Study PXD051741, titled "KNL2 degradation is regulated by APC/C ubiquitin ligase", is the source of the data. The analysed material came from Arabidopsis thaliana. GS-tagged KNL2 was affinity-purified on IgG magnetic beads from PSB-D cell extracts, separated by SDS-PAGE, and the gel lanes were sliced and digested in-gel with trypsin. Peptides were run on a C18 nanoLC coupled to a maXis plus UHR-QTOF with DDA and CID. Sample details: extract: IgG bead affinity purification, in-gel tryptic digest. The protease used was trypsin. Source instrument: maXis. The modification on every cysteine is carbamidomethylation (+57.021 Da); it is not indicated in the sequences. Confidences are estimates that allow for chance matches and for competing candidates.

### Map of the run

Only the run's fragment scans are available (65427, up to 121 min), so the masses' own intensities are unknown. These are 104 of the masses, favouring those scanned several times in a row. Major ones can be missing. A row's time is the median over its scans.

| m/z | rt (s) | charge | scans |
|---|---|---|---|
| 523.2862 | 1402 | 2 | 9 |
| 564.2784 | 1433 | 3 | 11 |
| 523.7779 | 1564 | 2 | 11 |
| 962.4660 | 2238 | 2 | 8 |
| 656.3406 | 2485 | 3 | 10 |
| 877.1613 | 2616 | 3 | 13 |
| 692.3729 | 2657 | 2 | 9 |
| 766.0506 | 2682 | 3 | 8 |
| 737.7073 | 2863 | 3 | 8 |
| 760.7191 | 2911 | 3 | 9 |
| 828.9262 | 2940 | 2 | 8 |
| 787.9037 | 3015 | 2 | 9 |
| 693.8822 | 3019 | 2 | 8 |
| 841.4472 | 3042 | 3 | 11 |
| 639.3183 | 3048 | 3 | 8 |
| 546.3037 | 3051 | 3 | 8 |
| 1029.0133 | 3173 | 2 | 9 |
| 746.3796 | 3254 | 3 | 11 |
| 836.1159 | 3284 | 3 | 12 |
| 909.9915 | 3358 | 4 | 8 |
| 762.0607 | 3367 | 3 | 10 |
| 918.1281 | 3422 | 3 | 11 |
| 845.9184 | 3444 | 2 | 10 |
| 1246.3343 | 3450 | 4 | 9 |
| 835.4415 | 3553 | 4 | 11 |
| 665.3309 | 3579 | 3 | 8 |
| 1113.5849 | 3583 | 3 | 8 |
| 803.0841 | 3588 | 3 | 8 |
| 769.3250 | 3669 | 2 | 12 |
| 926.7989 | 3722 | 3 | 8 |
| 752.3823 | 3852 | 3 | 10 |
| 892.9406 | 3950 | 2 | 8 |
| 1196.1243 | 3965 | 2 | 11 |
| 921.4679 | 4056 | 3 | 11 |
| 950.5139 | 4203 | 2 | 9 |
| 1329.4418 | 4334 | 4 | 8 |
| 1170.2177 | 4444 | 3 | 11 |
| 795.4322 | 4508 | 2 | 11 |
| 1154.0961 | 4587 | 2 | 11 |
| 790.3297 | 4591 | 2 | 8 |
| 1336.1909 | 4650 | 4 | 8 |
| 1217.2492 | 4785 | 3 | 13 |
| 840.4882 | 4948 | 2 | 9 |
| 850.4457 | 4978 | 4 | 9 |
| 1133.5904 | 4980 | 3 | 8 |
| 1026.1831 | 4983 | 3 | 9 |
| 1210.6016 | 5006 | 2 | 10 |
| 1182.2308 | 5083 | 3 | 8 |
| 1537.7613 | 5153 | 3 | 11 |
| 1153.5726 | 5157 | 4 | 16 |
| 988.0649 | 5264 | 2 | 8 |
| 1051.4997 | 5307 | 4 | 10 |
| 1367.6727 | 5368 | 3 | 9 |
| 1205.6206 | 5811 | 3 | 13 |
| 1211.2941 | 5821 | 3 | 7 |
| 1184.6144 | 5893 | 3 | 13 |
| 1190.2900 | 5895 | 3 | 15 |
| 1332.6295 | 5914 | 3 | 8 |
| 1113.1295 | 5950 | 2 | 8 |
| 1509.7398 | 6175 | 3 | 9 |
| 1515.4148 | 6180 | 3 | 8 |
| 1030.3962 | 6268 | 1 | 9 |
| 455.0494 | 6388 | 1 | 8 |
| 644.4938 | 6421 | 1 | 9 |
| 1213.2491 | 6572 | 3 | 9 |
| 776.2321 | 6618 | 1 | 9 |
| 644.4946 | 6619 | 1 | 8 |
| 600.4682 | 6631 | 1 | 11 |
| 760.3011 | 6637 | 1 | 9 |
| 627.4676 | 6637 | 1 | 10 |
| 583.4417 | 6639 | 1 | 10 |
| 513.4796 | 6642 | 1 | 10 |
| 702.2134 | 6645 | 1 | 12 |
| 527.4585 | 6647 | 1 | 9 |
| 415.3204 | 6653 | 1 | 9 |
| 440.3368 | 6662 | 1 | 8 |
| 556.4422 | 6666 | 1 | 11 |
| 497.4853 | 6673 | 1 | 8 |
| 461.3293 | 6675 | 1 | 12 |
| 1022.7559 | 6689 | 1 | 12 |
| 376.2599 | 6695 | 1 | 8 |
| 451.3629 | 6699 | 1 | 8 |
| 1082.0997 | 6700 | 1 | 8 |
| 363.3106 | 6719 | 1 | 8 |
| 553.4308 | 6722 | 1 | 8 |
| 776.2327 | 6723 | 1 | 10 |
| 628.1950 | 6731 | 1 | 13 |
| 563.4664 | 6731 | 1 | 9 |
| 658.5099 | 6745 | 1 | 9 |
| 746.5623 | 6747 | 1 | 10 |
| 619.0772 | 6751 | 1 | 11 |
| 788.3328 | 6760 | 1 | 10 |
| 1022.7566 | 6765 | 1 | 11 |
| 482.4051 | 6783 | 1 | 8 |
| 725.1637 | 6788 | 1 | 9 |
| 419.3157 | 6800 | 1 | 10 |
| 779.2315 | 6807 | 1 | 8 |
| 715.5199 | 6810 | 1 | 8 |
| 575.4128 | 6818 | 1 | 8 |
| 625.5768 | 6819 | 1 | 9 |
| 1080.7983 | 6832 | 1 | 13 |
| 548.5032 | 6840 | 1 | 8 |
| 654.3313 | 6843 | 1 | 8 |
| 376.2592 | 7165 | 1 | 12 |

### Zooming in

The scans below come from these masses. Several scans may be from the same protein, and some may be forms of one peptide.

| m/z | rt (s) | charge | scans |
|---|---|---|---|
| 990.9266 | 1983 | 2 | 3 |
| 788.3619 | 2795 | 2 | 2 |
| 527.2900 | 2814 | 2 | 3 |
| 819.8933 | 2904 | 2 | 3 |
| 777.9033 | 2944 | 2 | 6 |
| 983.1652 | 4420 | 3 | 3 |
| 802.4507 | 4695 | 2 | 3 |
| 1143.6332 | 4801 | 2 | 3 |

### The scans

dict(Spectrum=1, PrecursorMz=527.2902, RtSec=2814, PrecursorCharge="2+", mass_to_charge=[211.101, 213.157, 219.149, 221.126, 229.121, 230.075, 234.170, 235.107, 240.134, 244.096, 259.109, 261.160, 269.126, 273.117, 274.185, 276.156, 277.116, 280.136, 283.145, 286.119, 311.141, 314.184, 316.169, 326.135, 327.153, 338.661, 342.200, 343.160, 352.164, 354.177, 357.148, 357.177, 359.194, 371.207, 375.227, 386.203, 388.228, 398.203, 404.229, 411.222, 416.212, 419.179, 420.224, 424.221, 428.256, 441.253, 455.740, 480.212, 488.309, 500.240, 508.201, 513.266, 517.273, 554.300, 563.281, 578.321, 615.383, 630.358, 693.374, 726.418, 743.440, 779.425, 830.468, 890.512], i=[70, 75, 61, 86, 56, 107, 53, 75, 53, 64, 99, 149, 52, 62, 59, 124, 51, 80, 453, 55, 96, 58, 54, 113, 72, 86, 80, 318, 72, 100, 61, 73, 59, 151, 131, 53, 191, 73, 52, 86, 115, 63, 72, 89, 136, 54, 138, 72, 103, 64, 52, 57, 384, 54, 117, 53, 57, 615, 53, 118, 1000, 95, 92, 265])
Rank 1: YFLLENVR
Confidence: very strong, 99%
Source protein: DNA (cytosine-5)-methyltransferase 1 (DMT1, P34881)
Ion assignments: 261.160 [int. FL], 274.185 [y2], 283.145 [a2], 311.141 [b2], 343.160 [int. ENV], 357.177 [int. LEN], 371.207 [y3-NH3], 388.228 [y3], 424.221 [b3], 500.240 [y4-NH3], 517.273 [y4], 630.358 [y5], 726.418 [y6-NH3], 743.440 [y6], 890.512 [y7]

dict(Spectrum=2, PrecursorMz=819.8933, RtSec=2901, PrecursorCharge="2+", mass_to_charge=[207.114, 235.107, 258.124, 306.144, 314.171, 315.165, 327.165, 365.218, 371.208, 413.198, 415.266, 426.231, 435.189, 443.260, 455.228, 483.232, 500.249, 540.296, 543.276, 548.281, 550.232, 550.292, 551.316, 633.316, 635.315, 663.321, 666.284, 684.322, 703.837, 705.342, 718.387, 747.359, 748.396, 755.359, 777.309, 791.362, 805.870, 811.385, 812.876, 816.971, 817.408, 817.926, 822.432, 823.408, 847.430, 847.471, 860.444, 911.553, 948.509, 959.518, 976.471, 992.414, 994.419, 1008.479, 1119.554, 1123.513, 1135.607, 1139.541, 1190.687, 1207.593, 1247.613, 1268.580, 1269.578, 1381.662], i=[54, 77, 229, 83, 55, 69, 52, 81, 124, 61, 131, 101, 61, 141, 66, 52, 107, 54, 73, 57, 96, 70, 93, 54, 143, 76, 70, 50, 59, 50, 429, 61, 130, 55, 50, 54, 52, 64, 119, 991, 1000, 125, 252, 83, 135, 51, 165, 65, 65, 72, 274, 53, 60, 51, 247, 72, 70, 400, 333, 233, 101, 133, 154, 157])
Rank 1: WAIEYEEPAGQAFK
Confidence: very strong, 99%
Source protein: DNA (cytosine-5)-methyltransferase 1 (DMT1, P34881)
Ion assignments: 258.124 [b2], 314.171 [int. AIE], 365.218 [y3], 371.208 [b3], 500.249 [b4], 550.292 [y5], 718.387 [y7], 811.385 [precursor-NH3^2+], 847.430 [y8], 976.471 [y9], 1139.541 [y10], 1268.580 [y11], 1269.578 [y11 M+1], 1381.662 [y12]

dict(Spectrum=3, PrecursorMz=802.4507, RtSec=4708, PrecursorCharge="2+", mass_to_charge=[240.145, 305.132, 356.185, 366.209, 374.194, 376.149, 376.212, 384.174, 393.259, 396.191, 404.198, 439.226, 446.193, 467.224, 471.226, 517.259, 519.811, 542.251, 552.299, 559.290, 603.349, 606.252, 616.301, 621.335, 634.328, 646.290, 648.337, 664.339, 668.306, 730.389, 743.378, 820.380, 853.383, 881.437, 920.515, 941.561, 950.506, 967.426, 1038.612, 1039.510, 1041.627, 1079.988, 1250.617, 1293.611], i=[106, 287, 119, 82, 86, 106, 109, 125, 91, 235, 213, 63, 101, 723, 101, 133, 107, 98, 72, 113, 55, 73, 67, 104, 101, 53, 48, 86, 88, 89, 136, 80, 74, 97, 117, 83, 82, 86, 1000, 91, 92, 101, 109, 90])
Rank 1: (pyro)-QIGNAVPPPLAFALGR
Confidence: strong, 90%
Source protein: DNA (cytosine-5)-methyltransferase 1 (DMT1, P34881) (or a close relative)
Ion assignments: 396.191 [b4], 467.224 [b5], 519.811 [y10^2+], 743.378 [b8-NH3], 941.561 [y9], 1038.612 [y10]

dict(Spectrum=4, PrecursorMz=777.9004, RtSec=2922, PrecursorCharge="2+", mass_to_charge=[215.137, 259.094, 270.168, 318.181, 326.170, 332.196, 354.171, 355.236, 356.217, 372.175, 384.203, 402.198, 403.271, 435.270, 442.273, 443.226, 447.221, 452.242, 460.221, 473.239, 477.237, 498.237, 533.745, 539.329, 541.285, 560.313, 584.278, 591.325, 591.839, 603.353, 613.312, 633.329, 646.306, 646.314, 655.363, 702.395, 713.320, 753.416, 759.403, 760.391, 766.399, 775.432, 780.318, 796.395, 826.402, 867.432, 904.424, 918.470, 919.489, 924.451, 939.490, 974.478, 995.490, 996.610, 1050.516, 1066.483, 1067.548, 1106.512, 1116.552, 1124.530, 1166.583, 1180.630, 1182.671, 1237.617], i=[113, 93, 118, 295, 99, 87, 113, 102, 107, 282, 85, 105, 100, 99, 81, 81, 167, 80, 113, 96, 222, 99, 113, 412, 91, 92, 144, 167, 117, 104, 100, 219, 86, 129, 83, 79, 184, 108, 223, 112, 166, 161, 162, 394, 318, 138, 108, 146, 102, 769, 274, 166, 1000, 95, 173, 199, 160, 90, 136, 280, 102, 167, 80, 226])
Rank 1: FGILEAGAYGVSQSR
Confidence: very strong, 99%
Source protein: DNA (cytosine-5)-methyltransferase 1 (DMT1, P34881)
Ion assignments: 318.181 [b3], 356.217 [int. ILE], 402.198 [int. VSQS], 477.237 [y4], 560.313 [b5], 633.329 [y6], 759.403 [b8], 796.395 [y7], 867.432 [y8], 924.451 [y9], 995.490 [y10], 1106.512 [y11-H2O], 1124.530 [y11], 1237.617 [y12]

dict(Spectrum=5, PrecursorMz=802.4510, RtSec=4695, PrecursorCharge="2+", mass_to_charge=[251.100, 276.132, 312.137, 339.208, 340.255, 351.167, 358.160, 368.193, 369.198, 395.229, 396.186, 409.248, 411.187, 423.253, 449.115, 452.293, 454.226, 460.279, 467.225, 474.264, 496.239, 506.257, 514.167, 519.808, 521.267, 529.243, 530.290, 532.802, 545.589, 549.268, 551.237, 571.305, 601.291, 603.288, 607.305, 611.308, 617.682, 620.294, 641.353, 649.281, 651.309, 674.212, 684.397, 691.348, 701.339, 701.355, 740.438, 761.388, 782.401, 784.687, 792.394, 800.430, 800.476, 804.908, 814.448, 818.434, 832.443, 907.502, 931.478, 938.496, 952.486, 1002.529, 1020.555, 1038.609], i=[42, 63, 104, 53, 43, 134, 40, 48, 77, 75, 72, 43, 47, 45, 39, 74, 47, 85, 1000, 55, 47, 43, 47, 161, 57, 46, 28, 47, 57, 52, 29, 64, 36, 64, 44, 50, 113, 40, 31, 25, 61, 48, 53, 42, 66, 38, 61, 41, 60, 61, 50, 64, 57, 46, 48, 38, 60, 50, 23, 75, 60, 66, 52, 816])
Same precursor as scan 3 and at about the same time. Recurring here: scan 3's b4, b5, y10 and y10^2+.
Rank 1: (pyro)-QIGNAVPPPLAFALGR
Confidence: weak, 60%
Source protein: DNA (cytosine-5)-methyltransferase 1 (DMT1, P34881) (or a close relative), if the peptide is right
Ion assignments: 368.193 [a4], 396.186 [b4], 467.225 [b5], 519.808 [y10^2+], 549.268 [b6-NH3], 1038.609 [y10]

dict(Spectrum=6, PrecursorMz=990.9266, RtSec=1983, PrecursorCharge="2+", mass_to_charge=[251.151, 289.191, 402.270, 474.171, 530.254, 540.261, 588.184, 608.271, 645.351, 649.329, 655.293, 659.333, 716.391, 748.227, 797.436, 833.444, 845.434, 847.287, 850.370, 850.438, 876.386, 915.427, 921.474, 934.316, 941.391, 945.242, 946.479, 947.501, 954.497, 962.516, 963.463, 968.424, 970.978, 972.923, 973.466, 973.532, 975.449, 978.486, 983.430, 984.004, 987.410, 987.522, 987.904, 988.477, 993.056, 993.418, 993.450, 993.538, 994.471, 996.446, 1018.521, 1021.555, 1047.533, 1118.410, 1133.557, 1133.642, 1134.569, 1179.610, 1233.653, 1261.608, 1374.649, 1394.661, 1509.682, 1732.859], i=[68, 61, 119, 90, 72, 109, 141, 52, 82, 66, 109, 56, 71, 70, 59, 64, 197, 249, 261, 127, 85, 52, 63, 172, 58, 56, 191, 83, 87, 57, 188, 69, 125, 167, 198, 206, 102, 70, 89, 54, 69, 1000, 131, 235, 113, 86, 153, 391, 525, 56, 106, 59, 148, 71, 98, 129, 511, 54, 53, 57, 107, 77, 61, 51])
Rank 1: GGDQDDCVSTTEANELAAK
Confidence: very strong, 99%
Source protein: DNA (cytosine-5)-methyltransferase 1 (DMT1, P34881)
Ion assignments: 289.191 [y3], 402.270 [y4], 588.184 [b6], 645.351 [y6], 716.391 [y7], 748.227 [b7], 845.434 [y8], 847.287 [b8], 876.386 [y16^2+], 934.316 [b9], 946.479 [y9], 1047.533 [y10], 1118.410 [b11-H2O], 1134.569 [y11], 1233.653 [y12]

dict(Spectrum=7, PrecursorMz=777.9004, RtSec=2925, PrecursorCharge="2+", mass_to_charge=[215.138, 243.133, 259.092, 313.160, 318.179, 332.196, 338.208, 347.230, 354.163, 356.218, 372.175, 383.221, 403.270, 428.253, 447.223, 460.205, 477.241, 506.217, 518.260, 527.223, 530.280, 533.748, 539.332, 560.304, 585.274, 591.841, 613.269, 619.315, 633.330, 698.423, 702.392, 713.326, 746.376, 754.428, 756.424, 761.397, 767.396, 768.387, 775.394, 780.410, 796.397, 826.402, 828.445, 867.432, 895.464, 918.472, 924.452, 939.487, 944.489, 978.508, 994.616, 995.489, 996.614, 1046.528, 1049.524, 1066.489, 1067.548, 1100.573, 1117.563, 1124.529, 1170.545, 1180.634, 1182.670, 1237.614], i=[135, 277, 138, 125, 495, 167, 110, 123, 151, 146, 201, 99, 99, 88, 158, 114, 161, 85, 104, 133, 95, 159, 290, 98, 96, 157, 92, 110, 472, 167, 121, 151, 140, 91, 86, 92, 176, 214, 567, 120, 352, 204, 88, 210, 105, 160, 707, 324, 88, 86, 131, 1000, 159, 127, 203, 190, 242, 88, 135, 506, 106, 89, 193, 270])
The same precursor as scan 4 and at about the same time. Shared peaks include scan 4's y4, y6, y7, y8, y9, y10, y11 and y12.
Rank 1: FGILEAGAYGVSQSR
Confidence: very strong, 99%
Source protein: DNA (cytosine-5)-methyltransferase 1 (DMT1, P34881)
Ion assignments: 318.179 [b3], 338.208 [int. ILE-H2O], 356.218 [int. ILE], 477.241 [y4], 560.304 [b5], 619.315 [y12^2+], 633.330 [y6], 796.397 [y7], 867.432 [y8], 924.452 [y9], 995.489 [y10], 1124.529 [y11], 1237.614 [y12]

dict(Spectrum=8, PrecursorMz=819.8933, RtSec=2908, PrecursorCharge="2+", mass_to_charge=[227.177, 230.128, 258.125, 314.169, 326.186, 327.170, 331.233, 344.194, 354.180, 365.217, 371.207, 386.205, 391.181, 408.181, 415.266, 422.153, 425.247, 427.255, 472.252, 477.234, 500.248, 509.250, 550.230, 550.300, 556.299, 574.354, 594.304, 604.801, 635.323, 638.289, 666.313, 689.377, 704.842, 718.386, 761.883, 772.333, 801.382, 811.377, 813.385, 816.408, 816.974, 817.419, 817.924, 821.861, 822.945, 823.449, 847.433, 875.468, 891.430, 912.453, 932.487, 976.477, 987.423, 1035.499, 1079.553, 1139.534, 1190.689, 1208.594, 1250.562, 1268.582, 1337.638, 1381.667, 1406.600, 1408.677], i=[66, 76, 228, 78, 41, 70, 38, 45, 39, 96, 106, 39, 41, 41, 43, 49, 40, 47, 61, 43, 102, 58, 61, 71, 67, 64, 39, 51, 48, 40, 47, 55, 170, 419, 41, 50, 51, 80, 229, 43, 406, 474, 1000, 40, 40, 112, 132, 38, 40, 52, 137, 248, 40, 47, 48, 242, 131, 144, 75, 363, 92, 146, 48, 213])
The same precursor as scan 2 and at about the same time. The peaks in common include scan 2's y3, y5, y7, y8, y9, y10, y11 and y12.
Rank 1: WAIEYEEPAGQAFK
Confidence: very strong, 99%
Source protein: DNA (cytosine-5)-methyltransferase 1 (DMT1, P34881)
Ion assignments: 230.128 [a2], 258.125 [b2], 314.169 [int. AIE], 354.180 [int. PAGQ], 365.217 [y3], 371.207 [b3], 477.234 [int. AIEY], 500.248 [b4], 550.300 [y5], 718.386 [y7], 811.377 [precursor-NH3^2+], 847.433 [y8], 976.477 [y9], 1139.534 [y10], 1250.562 [y11-H2O], 1268.582 [y11], 1381.667 [y12]

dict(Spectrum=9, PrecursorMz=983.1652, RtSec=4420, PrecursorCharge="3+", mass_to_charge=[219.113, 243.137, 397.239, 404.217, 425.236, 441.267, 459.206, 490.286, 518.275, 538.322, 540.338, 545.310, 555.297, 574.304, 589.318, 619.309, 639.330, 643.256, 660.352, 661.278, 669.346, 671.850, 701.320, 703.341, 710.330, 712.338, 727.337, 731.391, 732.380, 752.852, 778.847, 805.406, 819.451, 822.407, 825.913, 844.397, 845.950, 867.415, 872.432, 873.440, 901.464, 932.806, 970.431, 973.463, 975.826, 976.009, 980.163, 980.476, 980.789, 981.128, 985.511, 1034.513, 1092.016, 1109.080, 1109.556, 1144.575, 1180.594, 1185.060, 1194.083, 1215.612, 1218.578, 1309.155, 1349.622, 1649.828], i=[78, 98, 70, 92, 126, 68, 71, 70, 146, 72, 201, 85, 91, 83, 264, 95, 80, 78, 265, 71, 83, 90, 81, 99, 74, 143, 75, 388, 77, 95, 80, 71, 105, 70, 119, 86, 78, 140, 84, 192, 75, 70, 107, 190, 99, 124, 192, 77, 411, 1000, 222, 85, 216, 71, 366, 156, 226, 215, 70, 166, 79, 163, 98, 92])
Rank 1: AFIWAAAPEEVLPEWPEPMHVFGVPK
Confidence: weak, 60%
Source protein: DNA (cytosine-5)-methyltransferase 1 (DMT1, P34881), if the peptide is right
Ion assignments: 219.113 [b2], 490.286 [a4], 518.275 [b4], 589.318 [b5], 660.352 [b6], 731.391 [b7], 873.440 [y15-NH3^2+], 1144.575 [y20^2+], 1215.612 [y22^2+], 1649.828 [y14]

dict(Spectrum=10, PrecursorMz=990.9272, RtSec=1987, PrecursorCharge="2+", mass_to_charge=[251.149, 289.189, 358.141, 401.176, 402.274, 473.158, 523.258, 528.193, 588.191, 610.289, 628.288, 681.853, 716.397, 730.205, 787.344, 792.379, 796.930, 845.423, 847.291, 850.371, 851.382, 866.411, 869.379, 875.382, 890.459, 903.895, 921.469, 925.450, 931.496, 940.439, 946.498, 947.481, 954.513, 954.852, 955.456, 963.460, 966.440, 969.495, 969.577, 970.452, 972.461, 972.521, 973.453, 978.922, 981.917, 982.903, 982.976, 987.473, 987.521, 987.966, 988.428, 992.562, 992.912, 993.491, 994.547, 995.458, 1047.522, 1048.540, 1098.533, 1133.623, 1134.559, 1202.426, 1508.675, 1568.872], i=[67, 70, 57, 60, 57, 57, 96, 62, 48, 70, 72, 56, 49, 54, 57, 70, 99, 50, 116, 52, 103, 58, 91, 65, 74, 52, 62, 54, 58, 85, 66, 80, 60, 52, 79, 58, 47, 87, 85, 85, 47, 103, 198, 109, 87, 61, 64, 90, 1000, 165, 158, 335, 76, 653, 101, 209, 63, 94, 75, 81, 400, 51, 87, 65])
The same precursor as scan 6 and at about the same time. Recurring here: scan 6's b8, y3, y4, y7, y8, y9, y10 and y11.
Rank 1: GGDQDDCVSTTEANELAAK
Confidence: very strong, 99%
Source protein: DNA (cytosine-5)-methyltransferase 1 (DMT1, P34881)
Ion assignments: 289.189 [y3], 358.141 [b4], 402.274 [y4], 473.158 [b5], 588.191 [b6], 716.397 [y7], 730.205 [b7-H2O], 845.423 [y8], 847.291 [b8], 946.498 [y9], 981.917 [precursor-H2O^2+], 1047.522 [y10], 1134.559 [y11], 1508.675 [y14]

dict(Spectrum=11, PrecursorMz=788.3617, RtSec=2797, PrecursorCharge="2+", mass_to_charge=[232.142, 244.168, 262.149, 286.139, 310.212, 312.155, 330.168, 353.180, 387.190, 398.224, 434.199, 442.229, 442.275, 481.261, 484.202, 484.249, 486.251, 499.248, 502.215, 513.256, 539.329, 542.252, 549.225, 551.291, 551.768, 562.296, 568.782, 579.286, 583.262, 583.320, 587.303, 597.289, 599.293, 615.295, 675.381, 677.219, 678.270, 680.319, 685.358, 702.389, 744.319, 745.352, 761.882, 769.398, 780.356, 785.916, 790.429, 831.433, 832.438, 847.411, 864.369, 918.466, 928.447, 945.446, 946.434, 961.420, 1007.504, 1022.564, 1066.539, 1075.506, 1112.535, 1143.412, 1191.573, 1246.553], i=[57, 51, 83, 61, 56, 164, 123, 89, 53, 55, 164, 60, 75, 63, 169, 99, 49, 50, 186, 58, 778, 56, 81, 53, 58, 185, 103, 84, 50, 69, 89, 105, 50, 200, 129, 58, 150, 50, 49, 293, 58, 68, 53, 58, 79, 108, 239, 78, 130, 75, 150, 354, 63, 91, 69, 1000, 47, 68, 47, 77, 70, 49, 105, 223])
Rank 1: DTIGDLPSVEN(deam)GDSR
Confidence: very strong, 99%
Source protein: DNA (cytosine-5)-methyltransferase 1 (DMT1, P34881)
Ion assignments: 262.149 [y2], 286.139 [int. IGD], 312.155 [b3-H2O], 330.168 [b3], 387.190 [b4], 434.199 [y4], 484.202 [b5-H2O], 502.215 [b5], 549.225 [y5], 587.303 [a6], 597.289 [b6-H2O], 615.295 [b6], 678.270 [y6], 680.319 [y13^2+], 864.369 [y8], 961.420 [y9], 1246.553 [y12]

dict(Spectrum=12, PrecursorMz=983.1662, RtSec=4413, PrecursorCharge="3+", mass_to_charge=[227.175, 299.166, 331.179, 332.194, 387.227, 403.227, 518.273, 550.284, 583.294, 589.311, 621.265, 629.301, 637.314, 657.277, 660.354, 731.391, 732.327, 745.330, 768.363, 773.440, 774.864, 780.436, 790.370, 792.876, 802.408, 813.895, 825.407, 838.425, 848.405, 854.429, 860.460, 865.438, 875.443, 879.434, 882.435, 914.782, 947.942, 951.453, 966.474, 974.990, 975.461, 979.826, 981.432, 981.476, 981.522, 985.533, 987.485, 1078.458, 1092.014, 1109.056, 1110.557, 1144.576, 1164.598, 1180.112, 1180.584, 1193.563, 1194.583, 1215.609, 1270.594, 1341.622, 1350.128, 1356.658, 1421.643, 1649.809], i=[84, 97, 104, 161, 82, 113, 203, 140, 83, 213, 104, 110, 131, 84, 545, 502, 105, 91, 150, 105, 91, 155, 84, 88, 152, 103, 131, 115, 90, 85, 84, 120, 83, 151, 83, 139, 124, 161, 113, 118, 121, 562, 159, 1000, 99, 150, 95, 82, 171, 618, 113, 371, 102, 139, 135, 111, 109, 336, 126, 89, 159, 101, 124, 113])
Rank 1: AFIWAAAPEEVLPEWPEPMHVFGVPK
Confidence: weak, 60%
Source protein: DNA (cytosine-5)-methyltransferase 1 (DMT1, P34881), if the peptide is right
Ion assignments: 332.194 [b3], 518.273 [b4], 589.311 [b5], 660.354 [b6], 731.391 [b7], 768.363 [y13-NH3^2+], 825.407 [y14^2+], 987.485 [y17-NH3^2+], 1109.056 [y19^2+], 1144.576 [y20^2+], 1180.112 [y21^2+], 1215.609 [y22^2+], 1356.658 [y24-NH3^2+], 1649.809 [y14]

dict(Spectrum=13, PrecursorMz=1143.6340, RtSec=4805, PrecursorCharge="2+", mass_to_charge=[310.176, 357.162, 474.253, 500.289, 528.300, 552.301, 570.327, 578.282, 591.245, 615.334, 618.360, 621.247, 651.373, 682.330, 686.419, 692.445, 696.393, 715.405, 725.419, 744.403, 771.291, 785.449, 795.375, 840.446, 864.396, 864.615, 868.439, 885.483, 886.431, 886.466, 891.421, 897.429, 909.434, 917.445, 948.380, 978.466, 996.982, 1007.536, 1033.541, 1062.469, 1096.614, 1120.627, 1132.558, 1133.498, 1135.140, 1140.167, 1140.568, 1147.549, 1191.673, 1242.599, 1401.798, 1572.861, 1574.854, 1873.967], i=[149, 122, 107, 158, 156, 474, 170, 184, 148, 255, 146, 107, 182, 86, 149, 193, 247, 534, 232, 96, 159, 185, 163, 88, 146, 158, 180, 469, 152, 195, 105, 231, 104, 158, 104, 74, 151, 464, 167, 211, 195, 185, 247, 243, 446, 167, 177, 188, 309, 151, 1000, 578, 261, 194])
Rank 1: VTLVDSVGNPIAILNDIEIYK
Confidence: very strong, 99%
Source protein: ATP sulfurylase 4, chloroplastic (APS4, Q9S7D8)
Ion assignments: 310.176 [y2], 528.300 [b5], 552.301 [y4], 615.334 [b6], 696.393 [b7-H2O], 868.439 [b9-NH3], 885.483 [b9], 1007.536 [y8], 1120.627 [y9], 1135.140 [precursor-NH3^2+], 1191.673 [y10], 1401.798 [y12], 1572.861 [y14], 1873.967 [y17]

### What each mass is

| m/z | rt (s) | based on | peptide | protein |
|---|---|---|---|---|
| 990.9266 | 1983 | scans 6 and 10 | GGDQDDCVSTTEANELAAK | DMT1 |
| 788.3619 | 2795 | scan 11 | DTIGDLPSVEN(deam)GDSR | DMT1 |
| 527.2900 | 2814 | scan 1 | YFLLENVR | DMT1 |
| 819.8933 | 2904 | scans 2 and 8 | WAIEYEEPAGQAFK | DMT1 |
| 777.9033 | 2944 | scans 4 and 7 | FGILEAGAYGVSQSR | DMT1 |
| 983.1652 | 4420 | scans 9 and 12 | AFIWAAAPEEVLPEWPEPMHVFGVPK (uncertain) | DMT1, if the peptide is right |
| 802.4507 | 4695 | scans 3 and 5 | (pyro)-QIGNAVPPPLAFALGR | DMT1 (or a close relative) |
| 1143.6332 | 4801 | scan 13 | VTLVDSVGNPIAILNDIEIYK | APS4 |

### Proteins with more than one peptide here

- Scans 1, 2, 3, 4, 6, 7, 8, 10 and 11: 6 peptides of DNA (cytosine-5)-methyltransferase 1 (DMT1, P34881). These scans cover residues 1119-1132, 1156-1174, 1234-1241, 1268-1282, 1340-1354 and 1503-1518 of its 1534 residues. 1 of the peptides could also come from a close relative. Scans 5, 9 and 12 may belong here too.